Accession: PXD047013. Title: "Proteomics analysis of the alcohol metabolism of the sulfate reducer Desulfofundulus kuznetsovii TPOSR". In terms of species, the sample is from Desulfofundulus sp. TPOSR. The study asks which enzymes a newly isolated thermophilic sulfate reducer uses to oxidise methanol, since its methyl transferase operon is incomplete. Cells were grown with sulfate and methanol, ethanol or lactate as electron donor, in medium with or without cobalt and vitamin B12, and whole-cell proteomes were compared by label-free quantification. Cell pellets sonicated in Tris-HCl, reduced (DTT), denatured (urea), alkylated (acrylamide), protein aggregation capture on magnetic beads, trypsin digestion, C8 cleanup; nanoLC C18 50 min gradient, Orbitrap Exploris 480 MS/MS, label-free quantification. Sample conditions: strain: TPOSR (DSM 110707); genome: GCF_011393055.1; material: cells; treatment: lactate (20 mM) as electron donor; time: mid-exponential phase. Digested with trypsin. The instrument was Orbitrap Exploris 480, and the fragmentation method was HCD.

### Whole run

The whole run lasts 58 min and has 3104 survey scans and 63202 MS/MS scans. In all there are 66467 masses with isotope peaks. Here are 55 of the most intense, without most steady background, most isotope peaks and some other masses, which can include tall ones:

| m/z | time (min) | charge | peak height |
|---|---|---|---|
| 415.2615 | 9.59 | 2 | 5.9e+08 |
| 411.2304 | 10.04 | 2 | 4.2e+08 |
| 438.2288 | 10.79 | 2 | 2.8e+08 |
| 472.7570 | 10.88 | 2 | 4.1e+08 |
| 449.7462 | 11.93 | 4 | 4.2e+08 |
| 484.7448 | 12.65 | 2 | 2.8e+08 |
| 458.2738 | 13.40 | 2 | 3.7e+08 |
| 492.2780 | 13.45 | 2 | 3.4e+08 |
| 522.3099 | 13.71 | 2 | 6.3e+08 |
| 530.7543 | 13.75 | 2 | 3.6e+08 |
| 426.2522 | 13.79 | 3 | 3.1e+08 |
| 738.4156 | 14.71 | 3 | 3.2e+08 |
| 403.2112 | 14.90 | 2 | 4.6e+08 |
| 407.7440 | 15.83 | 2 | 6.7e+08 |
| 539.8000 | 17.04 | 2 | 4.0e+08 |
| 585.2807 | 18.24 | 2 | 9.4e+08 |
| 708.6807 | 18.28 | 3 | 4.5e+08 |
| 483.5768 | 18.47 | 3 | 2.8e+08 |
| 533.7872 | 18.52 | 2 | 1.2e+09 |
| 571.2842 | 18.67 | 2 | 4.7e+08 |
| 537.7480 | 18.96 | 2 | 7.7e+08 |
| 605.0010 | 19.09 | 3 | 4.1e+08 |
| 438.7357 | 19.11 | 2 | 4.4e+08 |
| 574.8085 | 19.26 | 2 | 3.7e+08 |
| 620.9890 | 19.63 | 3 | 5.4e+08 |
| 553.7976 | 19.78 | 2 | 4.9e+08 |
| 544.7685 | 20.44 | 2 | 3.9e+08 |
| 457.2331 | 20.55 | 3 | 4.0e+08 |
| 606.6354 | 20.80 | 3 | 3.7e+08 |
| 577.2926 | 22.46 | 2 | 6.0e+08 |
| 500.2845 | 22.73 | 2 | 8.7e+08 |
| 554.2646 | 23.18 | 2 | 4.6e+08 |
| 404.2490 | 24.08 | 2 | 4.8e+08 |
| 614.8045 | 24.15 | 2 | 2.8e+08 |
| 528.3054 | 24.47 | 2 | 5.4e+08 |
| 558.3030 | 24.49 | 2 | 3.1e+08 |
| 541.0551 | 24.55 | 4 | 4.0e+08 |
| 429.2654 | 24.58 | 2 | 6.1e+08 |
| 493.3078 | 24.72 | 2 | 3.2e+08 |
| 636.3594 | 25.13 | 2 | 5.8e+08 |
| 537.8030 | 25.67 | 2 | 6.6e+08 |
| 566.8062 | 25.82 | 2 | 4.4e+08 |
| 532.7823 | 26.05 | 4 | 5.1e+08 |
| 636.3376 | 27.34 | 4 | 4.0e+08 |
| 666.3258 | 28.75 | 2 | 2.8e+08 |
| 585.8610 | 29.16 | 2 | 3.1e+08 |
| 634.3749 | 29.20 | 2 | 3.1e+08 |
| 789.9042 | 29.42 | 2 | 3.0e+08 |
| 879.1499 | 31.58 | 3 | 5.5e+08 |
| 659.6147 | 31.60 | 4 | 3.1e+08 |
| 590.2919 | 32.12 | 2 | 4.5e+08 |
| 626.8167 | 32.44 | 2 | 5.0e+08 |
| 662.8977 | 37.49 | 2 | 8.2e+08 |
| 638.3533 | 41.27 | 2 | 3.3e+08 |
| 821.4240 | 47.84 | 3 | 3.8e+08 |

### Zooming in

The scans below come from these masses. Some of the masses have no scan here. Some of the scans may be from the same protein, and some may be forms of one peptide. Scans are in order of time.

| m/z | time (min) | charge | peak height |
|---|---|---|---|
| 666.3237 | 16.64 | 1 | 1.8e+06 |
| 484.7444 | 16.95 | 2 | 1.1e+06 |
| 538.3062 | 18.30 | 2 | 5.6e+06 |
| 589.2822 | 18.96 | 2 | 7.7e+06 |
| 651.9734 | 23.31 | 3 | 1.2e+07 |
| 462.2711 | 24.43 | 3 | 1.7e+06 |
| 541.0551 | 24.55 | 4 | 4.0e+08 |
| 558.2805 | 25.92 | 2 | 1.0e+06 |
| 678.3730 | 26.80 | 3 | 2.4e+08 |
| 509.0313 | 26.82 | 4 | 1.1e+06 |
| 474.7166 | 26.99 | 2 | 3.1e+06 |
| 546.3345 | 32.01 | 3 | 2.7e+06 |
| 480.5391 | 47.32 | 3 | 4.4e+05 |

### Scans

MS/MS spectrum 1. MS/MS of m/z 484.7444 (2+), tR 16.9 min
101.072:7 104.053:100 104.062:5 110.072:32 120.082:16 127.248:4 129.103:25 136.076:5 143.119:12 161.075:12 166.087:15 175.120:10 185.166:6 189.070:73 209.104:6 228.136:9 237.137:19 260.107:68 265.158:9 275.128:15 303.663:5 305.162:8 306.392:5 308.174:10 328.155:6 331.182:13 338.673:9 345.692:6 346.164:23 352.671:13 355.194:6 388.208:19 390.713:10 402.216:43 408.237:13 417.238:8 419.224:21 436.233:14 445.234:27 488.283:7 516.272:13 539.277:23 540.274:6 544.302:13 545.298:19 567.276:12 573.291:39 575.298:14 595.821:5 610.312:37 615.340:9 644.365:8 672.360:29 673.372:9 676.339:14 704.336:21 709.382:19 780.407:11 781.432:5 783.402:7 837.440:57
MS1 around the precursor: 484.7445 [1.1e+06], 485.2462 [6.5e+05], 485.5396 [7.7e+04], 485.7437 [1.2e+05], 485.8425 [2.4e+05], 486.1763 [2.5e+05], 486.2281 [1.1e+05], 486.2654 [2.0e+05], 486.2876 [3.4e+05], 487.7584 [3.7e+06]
Ranked matches:
1. MGAVAHHVF (prob. 0.99)
Source protein: Putative heme d1 biosynthesis radical SAM protein NirJ2 (SAMN02745219_03071, A0A1M6L7A9, Desulfofundulus thermosubterraneus)
Peak identities: 104.053 = M immonium; 189.070 = b2; 260.107 = b3; 837.440 = y8; 402.216 = y3; 610.312 = y5; 110.072 = H immonium; 445.234 = internal VAHH; 539.277 = y4; 346.164 = internal AHH; 419.224 = y8++; 704.336 = b7; 709.382 = y6; 237.137 = internal HV; 120.082 = F immonium; 166.087 = y1; 275.128 = internal HH; 676.339 = a7; 352.671 = b7++; 567.276 = b6; 161.075 = a2; 390.713 = y7++; 308.174 = internal VAH; 228.136 = internal GAV; 265.158 = y2; 209.104 = internal AH; 355.194 = y6++

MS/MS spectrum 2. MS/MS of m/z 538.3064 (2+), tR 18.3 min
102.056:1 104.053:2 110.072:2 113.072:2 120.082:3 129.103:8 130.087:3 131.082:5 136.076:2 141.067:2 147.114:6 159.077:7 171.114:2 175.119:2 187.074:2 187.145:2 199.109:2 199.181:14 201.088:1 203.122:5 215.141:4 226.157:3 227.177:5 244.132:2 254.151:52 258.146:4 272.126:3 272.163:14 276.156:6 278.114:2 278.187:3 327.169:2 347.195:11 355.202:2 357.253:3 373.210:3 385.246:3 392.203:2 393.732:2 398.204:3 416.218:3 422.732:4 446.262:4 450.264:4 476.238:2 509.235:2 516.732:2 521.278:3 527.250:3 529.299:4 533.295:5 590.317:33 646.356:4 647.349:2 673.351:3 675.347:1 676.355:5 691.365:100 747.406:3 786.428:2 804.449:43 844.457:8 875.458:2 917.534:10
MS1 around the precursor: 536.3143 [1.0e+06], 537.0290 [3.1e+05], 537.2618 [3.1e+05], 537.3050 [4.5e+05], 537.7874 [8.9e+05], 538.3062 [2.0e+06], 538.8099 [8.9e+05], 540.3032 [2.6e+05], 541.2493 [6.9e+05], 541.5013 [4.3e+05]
Ranked matches:
1. GTLITGSVAEK (prob. 0.99)
Source protein: Putative heme d1 biosynthesis radical SAM protein NirJ2 (SAMN02745219_03071, A0A1M6L7A9, Desulfofundulus thermosubterraneus)
Peak identities: 691.365 = y7; 254.151 = b3-H2O; 804.449 = y8; 590.317 = y6; 199.181 = internal LI-CO; 272.163 = b3; 347.195 = y3; 917.534 = y9; 129.103 = y1-H2O; 159.077 = b2; 147.114 = y1; 276.156 = y2; 227.177 = internal LI; 131.082 = a2; 533.295 = y5; 215.141 = internal TL; 450.264 = y9-H2O++; 258.146 = y2-H2O; 446.262 = y4; 529.299 = p-H2O++; 673.351 = y7-H2O; 130.087 = y1-NH3; 357.253 = a4; 385.246 = b4; 141.067 = b2-H2O; 187.145 = internal TL-CO; 171.114 = internal VA; 244.132 = internal GSV; 102.056 = E immonium; 201.088 = internal AE

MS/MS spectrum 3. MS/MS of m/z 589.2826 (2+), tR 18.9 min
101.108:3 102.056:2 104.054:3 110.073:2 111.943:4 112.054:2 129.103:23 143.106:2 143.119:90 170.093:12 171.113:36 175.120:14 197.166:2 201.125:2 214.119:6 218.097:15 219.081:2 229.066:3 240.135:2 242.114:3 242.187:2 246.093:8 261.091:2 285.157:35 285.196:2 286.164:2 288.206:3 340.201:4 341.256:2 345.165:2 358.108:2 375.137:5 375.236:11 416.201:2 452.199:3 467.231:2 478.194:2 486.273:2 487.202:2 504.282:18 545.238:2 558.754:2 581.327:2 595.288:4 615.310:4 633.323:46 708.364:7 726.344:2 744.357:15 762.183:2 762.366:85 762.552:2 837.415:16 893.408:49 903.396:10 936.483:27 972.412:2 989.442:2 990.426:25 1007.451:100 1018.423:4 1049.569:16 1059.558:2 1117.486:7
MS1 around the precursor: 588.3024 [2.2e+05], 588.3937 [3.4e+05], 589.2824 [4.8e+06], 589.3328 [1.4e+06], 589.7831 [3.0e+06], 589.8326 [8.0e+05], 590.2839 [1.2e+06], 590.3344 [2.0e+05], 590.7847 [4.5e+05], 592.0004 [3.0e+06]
Ranked matches:
1. AVNMEEESLR (prob. 0.99)
Source protein: Putative heme d1 biosynthesis radical SAM protein NirJ2 (SAMN02745219_03071, A0A1M6L7A9, Desulfofundulus thermosubterraneus)
Peak identities: 1007.451 = y8; 143.119 = a2; 762.366 = y6; 893.408 = y7; 633.323 = y5; 171.113 = b2; 285.157 = b3; 990.426 = y8-NH3; 504.282 = y4; 744.357 = y6-H2O; 218.097 = internal NM-CO; 175.120 = y1; 375.236 = y3; 246.093 = internal NM; 214.119 = internal VN; 375.137 = internal NME; 615.310 = y5-H2O; 104.054 = M immonium; 288.206 = y2; 989.442 = y8-H2O; 261.091 = internal ME; 102.056 = E immonium; 545.238 = b5; 416.201 = b4; 486.273 = y4-H2O; 201.125 = internal SL
Likely interfering peptide: KLVEIQYER (2+), giving 242.187 = b2; 341.256 = b3; 467.231 = y3; 595.288 = y4; 837.415 = y6; 936.483 = y7; 1049.569 = y8

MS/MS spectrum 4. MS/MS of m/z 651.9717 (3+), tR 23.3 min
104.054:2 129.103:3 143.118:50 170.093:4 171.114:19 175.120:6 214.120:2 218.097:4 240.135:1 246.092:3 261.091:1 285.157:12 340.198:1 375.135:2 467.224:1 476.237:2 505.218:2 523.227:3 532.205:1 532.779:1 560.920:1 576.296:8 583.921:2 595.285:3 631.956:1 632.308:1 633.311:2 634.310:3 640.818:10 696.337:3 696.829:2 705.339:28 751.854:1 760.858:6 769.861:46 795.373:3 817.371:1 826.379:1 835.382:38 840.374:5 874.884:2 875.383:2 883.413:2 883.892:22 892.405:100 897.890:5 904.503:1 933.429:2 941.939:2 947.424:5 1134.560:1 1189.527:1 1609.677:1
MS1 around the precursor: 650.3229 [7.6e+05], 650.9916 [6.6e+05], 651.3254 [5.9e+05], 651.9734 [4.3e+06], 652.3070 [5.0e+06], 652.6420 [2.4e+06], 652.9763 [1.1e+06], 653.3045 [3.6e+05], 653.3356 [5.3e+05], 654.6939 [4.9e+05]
Against scan 3, the neutral mass is about 776.34 Da heavier. Recurring here: scan 3's b2, b3 and y1.
Ranked matches:
1. AVNMEEESLRAEQYER (prob. 0.99)
Source protein: Putative heme d1 biosynthesis radical SAM protein NirJ2 (SAMN02745219_03071, A0A1M6L7A9, Desulfofundulus thermosubterraneus)
Peak identities: 892.405 = y14++; 143.118 = a2; 769.861 = y12++; 835.382 = y13++; 705.339 = y11++; 883.892 = y14-NH3++; 171.114 = b2; 285.157 = b3; 640.818 = y10++; 576.296 = y9++; 760.858 = y12-H2O++; 175.120 = y1; 218.097 = internal NM-CO; 595.285 = y4; 246.092 = internal NM; 696.337 = y11-H2O++; 795.373 = y6; 933.429 = y15-NH3++; 696.829 = y11-NH3++; 941.939 = y15++; 214.120 = internal VN; 104.054 = M immonium; 375.135 = internal NME; 476.237 = y7++; 1134.560 = y9-NH3; 532.779 = y8++; 261.091 = internal ME; 467.224 = y3; 826.379 = y13-H2O++; 817.371 = b14-NH3++; 632.308 = y10-NH3++

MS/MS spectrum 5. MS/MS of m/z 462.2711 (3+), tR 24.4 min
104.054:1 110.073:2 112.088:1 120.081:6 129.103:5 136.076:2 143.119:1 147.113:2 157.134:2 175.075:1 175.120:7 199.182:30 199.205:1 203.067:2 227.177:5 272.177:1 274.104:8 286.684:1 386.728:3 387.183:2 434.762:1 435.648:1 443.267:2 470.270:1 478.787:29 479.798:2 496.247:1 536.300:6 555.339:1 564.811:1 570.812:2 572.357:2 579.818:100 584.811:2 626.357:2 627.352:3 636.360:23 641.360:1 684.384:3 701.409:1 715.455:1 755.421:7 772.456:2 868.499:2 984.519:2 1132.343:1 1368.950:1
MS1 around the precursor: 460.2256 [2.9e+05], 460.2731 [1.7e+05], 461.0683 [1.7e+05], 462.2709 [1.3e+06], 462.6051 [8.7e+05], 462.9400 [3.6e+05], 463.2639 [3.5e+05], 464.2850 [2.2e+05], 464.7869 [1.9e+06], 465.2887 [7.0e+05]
Ranked matches:
1. IISDALAEQIRR (prob. 0.99)
Source protein: DUF445 domain-containing protein (SAMN02745219_01393, A0A1M6F7N8, Desulfofundulus thermosubterraneus)
Peak identities: 579.818 = y10++; 199.182 = a2; 478.787 = y8++; 636.360 = y11++; 274.104 = internal SDA; 175.120 = y1; 755.421 = y6-NH3; 536.300 = y9++; 227.177 = b2; 627.352 = y11-H2O++; 386.728 = y6++; 570.812 = y10-H2O++; 868.499 = y7-NH3; 443.267 = y7++; 203.067 = internal SD; 772.456 = y6; 572.357 = y4; 112.088 = R-NH3 immonium; 286.684 = y4++; 555.339 = y4-NH3; 434.762 = y7-NH3++; 701.409 = y5; 470.270 = y8-NH3++

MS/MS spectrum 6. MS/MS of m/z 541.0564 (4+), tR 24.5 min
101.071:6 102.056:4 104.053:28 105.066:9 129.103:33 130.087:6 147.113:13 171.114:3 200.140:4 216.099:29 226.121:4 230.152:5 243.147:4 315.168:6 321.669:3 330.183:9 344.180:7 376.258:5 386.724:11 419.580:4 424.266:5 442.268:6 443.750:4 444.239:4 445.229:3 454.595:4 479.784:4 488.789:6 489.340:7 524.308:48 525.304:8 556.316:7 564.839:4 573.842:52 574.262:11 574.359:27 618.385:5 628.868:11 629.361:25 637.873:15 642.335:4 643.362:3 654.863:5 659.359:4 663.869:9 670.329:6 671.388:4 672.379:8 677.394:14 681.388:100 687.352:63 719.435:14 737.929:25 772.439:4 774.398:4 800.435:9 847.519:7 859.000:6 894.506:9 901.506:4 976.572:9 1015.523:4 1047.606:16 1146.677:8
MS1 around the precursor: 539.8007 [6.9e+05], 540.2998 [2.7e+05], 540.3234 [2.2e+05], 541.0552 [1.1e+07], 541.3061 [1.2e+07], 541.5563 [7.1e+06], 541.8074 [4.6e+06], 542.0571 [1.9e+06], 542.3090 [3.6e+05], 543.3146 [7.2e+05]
Ranked matches:
1. MNKAELISQVAEKTELTKK (prob. 0.99)
Source protein: DNA-binding protein HU-beta (SAMN02745219_01013, A0A1M6DV52, Desulfofundulus thermosubterraneus)
Peak identities: 681.388 = y12++; 687.352 = b6; 573.842 = y10++; 524.308 = y9++; 129.103 = y1-H2O; 216.099 = internal SQ; 104.053 = M immonium; 629.361 = y11-NH3++; 737.929 = y13++; 1047.606 = y9; 637.873 = y11++; 719.435 = y6; 677.394 = y18+++; 147.113 = y1; 574.262 = b5; 628.868 = y11-H2O++; 976.572 = y8; 800.435 = b7; 894.506 = y16++; 672.379 = b18+++; 1146.677 = y10; 847.519 = y7; 344.180 = b6++; 489.340 = y4; 442.268 = internal KAEL; 130.087 = y1-NH3; 315.168 = internal SQV; 670.329 = b6-NH3; 859.000 = y15++; 101.071 = Q immonium; 488.789 = y8++; 424.266 = y7++; 376.258 = y3; 618.385 = y5; 230.152 = internal KT; 454.595 = y12+++; 564.839 = y10-H2O++; 243.147 = internal NK; 1015.523 = b9; 444.239 = b8++; 200.140 = internal KA; 772.439 = a7; 659.359 = a6; 479.784 = y8-H2O++; 102.056 = E immonium; 445.229 = b4; 171.114 = internal VA

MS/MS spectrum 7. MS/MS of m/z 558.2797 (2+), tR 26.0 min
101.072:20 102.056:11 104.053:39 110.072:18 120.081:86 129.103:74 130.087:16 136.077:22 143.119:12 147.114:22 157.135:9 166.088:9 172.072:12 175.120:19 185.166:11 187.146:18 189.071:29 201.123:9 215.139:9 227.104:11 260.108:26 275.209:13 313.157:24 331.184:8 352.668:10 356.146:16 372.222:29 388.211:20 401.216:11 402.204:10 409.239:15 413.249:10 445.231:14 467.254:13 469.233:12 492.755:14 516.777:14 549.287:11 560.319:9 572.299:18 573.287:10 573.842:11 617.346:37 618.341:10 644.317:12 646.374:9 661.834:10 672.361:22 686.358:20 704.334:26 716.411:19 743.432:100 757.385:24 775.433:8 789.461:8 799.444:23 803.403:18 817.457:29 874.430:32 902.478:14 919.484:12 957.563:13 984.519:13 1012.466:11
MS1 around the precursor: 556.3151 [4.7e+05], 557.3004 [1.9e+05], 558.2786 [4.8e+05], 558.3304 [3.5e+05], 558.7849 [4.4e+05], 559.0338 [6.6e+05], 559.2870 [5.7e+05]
Compared with scan 1, the neutral mass is about 147.07 Da heavier. Shared peaks include that scan's b2, b3, b7, b7++ and y1. Moved by the same mass, divided by the ion's charge: that scan's y3 to 549.287 (y4 here), y5 to 757.385 (y6 here), y8 to 984.519 (y9 here), y8++ to 492.755 (y9++ here).
Ranked matches:
1. MGAVAHHVFF (prob. 0.99)
Source protein: Putative heme d1 biosynthesis radical SAM protein NirJ2 (SAMN02745219_03071, A0A1M6L7A9, Desulfofundulus thermosubterraneus)
Peak identities: 120.081 = F immonium; 104.053 = M immonium; 189.071 = b2; 704.334 = b7; 260.108 = b3; 313.157 = y2; 757.385 = y6; 110.072 = H immonium; 803.403 = b8; 445.231 = internal VAHH; 492.755 = y9++; 984.519 = y9; 549.287 = y4; 352.668 = b7++; 402.204 = b8++; 166.088 = y1

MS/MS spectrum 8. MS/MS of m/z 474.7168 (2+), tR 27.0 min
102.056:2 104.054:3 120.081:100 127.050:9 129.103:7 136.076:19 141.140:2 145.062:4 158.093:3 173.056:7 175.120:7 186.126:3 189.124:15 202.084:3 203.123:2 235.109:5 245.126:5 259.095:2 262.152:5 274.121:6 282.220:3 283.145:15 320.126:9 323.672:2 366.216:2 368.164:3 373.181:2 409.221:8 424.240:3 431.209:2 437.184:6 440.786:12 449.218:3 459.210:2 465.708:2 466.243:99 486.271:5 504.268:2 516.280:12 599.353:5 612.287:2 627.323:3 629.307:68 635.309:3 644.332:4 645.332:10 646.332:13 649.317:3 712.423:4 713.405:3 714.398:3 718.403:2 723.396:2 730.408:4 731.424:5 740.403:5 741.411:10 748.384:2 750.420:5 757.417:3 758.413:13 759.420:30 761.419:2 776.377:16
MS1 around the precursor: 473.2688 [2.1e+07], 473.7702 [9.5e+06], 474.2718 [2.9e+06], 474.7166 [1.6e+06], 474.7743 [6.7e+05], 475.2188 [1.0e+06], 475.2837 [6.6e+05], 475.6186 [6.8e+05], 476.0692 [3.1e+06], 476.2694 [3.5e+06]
Ranked matches:
1. GDFYGFSR (prob. 0.99)
Source protein: Prevent-host-death family protein (SAMN02745219_00748, A0A1M6CT38, Desulfofundulus thermosubterraneus)
Peak identities: 120.081 = F immonium; 466.243 = y4; 629.307 = y5; 136.076 = Y immonium; 776.377 = y6; 320.126 = b3; 409.221 = y3; 175.120 = y1; 173.056 = b2; 235.109 = internal FS; 245.126 = y2-NH3; 262.152 = y2; 145.062 = a2; 449.218 = y4-NH3; 368.164 = internal FYG; 158.093 = y1-NH3; 465.708 = p-H2O++; 612.287 = y5-NH3

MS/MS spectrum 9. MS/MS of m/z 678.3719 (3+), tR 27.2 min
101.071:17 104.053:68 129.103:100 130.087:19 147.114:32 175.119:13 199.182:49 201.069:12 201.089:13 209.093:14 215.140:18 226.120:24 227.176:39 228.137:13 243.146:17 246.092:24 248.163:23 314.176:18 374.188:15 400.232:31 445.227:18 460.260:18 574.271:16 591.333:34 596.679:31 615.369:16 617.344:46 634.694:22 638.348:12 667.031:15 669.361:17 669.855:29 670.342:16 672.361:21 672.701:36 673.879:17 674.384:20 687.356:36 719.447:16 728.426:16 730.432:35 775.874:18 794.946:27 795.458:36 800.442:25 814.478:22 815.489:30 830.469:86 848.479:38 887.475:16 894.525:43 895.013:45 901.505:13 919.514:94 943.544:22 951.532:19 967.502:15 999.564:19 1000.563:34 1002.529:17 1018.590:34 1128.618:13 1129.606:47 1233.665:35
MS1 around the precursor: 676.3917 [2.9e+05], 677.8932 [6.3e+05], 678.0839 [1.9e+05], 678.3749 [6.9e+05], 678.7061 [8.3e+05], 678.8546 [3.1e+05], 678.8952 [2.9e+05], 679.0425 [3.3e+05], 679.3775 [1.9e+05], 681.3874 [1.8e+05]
Compared with scan 6, this peptide measures about 128.10 Da lighter. Recurring here: scan 6's b4, b5, b6, b7 and y1. Moved by the same mass, divided by the ion's charge: scan 6's y3 to 248.163 (y2 here), y6 to 591.333 (y5 here), y8 to 848.479 (y7 here), y9 to 919.514 (y8 here), y9++ to 460.260 (y8++ here).
Ranked matches:
1. MNKAELISQVAEKTELTK (prob. 0.99)
Source protein: DNA-binding protein HU-beta (SAMN02745219_01013, A0A1M6DV52, Desulfofundulus thermosubterraneus)
Peak identities: 129.103 = y1-H2O; 919.514 = y8; 830.469 = y15++; 104.053 = M immonium; 199.182 = internal LI-CO; 1129.606 = y10-NH3; 617.344 = y11++; 894.525 = y16++; 227.176 = internal LI; 848.479 = y7; 687.356 = b6; 672.701 = p-NH3+++; 1233.665 = y11; 730.432 = y13++; 1000.563 = y9-H2O; 591.333 = y5; 1018.590 = y9; 147.114 = y1; 596.679 = y16+++; 794.946 = y14++; 800.442 = b7; 246.092 = b2; 248.163 = y2; 634.694 = y17+++; 672.361 = p-H2O+++; 674.384 = y12++ 13C; 130.087 = y1-NH3; 951.532 = y17++; 460.260 = y8++; 314.176 = internal AEL; 445.227 = b4; 215.140 = internal LT; 673.879 = y12++; 101.071 = Q immonium; 243.146 = internal NK; 719.447 = y6; 574.271 = b5; 887.475 = b8; 374.188 = b3; 201.089 = internal AE; 228.137 = internal QV; 1128.618 = y10-H2O; 901.505 = y8-H2O

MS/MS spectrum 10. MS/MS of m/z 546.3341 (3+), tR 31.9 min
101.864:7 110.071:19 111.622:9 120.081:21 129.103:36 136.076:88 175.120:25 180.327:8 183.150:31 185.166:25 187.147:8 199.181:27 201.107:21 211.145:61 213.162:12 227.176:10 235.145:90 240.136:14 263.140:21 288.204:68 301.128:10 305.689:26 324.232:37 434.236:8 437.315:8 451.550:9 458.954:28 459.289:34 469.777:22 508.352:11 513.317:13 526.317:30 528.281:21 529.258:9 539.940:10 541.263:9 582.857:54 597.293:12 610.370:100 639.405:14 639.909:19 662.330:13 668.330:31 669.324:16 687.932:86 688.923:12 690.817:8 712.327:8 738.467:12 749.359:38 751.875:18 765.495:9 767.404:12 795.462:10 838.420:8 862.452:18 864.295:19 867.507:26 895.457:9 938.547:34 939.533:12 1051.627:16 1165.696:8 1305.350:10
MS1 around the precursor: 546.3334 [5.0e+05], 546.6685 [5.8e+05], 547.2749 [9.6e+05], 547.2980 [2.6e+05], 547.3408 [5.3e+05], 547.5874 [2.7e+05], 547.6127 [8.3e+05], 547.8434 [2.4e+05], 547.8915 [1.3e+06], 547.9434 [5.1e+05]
Ranked matches:
1. YVPLILAEKPPQLR (prob. 0.99)
Source protein: Do/DeqQ family serine protease (SAMN02745219_03434, A0A1M6MHR5, Desulfofundulus thermosubterraneus)
Peak identities: 610.370 = y5; 235.145 = a2; 136.076 = Y immonium; 687.932 = y12++; 288.204 = y2; 211.145 = internal PL; 582.857 = y10++; 324.232 = internal PLI; 459.289 = y12+++ 13C; 938.547 = y8; 183.150 = internal PL-CO; 526.317 = y9++; 458.954 = y12+++; 199.181 = internal LI-CO; 867.507 = y7; 305.689 = y5++; 175.120 = y1; 469.777 = y8++; 263.140 = b2; 639.909 = y11++ 13C; 1051.627 = y9; 639.405 = y11++; 513.317 = y4; 738.467 = y6; 508.352 = internal PLILA; 227.176 = internal LI; 437.315 = internal PLIL

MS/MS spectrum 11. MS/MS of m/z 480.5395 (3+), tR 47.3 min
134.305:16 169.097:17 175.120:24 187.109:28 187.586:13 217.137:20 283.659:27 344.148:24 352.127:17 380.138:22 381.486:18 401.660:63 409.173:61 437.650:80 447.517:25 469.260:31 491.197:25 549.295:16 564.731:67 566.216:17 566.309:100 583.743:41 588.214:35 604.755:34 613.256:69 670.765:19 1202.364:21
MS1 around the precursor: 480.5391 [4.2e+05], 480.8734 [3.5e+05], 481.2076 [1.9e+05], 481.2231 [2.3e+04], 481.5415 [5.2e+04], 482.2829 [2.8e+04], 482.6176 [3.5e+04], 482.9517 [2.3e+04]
Ranked matches:
1. VDPFFDDPFFR and a calcium ion in place of two protons (+37.947 Da), position not fixed by the fragments (prob. 0.90)
Source protein: Do/DeqQ family serine protease (SAMN02745219_03434, A0A1M6MHR5, Desulfofundulus thermosubterraneus)
Peak identities: 566.309 = y4; 613.256 = y9++; 564.731 = y8++; 409.173 = y9+++; 469.260 = y3; 187.109 = a2; 283.659 = y4++; 447.517 = y10+++; 491.197 = y7++; 175.120 = y1; 670.765 = y10++

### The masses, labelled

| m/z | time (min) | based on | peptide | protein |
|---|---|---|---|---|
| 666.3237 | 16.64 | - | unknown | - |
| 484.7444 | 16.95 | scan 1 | MGAVAHHVF | Putative heme d1 biosynthesis radical SAM protein NirJ2 (A0A1M6L7A9) |
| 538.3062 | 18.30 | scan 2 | GTLITGSVAEK | Putative heme d1 biosynthesis radical SAM protein NirJ2 (A0A1M6L7A9) |
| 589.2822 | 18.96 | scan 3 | AVNMEEESLR | Putative heme d1 biosynthesis radical SAM protein NirJ2 (A0A1M6L7A9) |
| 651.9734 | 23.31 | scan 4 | AVNMEEESLRAEQYER | Putative heme d1 biosynthesis radical SAM protein NirJ2 (A0A1M6L7A9) |
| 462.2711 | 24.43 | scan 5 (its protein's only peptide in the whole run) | IISDALAEQIRR | DUF445 domain-containing protein (A0A1M6F7N8) (rests on one peptide) |
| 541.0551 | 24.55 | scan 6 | MNKAELISQVAEKTELTKK | DNA-binding protein HU-beta (A0A1M6DV52) |
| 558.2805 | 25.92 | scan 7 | MGAVAHHVFF | Putative heme d1 biosynthesis radical SAM protein NirJ2 (A0A1M6L7A9) |
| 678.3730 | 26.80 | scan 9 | MNKAELISQVAEKTELTK | DNA-binding protein HU-beta (A0A1M6DV52) |
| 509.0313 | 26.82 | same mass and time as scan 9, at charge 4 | MNKAELISQVAEKTELTK | DNA-binding protein HU-beta (A0A1M6DV52) |
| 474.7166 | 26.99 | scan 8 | GDFYGFSR | Prevent-host-death family protein (A0A1M6CT38) |
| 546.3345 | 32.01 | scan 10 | YVPLILAEKPPQLR | Do/DeqQ family serine protease (A0A1M6MHR5) |
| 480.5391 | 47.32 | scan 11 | VDPFFDDPFFR and a calcium ion in place of two protons (+37.947 Da), position not fixed by the fragments | Do/DeqQ family serine protease (A0A1M6MHR5) |

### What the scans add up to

- Scans 1, 2, 3, 4 and 7: 5 peptides of Putative heme d1 biosynthesis radical SAM protein NirJ2 (SAMN02745219_03071, A0A1M6L7A9, Desulfofundulus thermosubterraneus). These scans cover residues 83-93, 165-174 and 181-196 of its 333 residues.
- Scans 6 and 9: 2 peptides of DNA-binding protein HU-beta (SAMN02745219_01013, A0A1M6DV52, Desulfofundulus thermosubterraneus). These scans cover residues 1-19 of its 92 residues.
- Scans 10 and 11: 2 peptides of Do/DeqQ family serine protease (SAMN02745219_03434, A0A1M6MHR5, Desulfofundulus thermosubterraneus). These scans cover residues 82-92 and 370-383 of its 383 residues.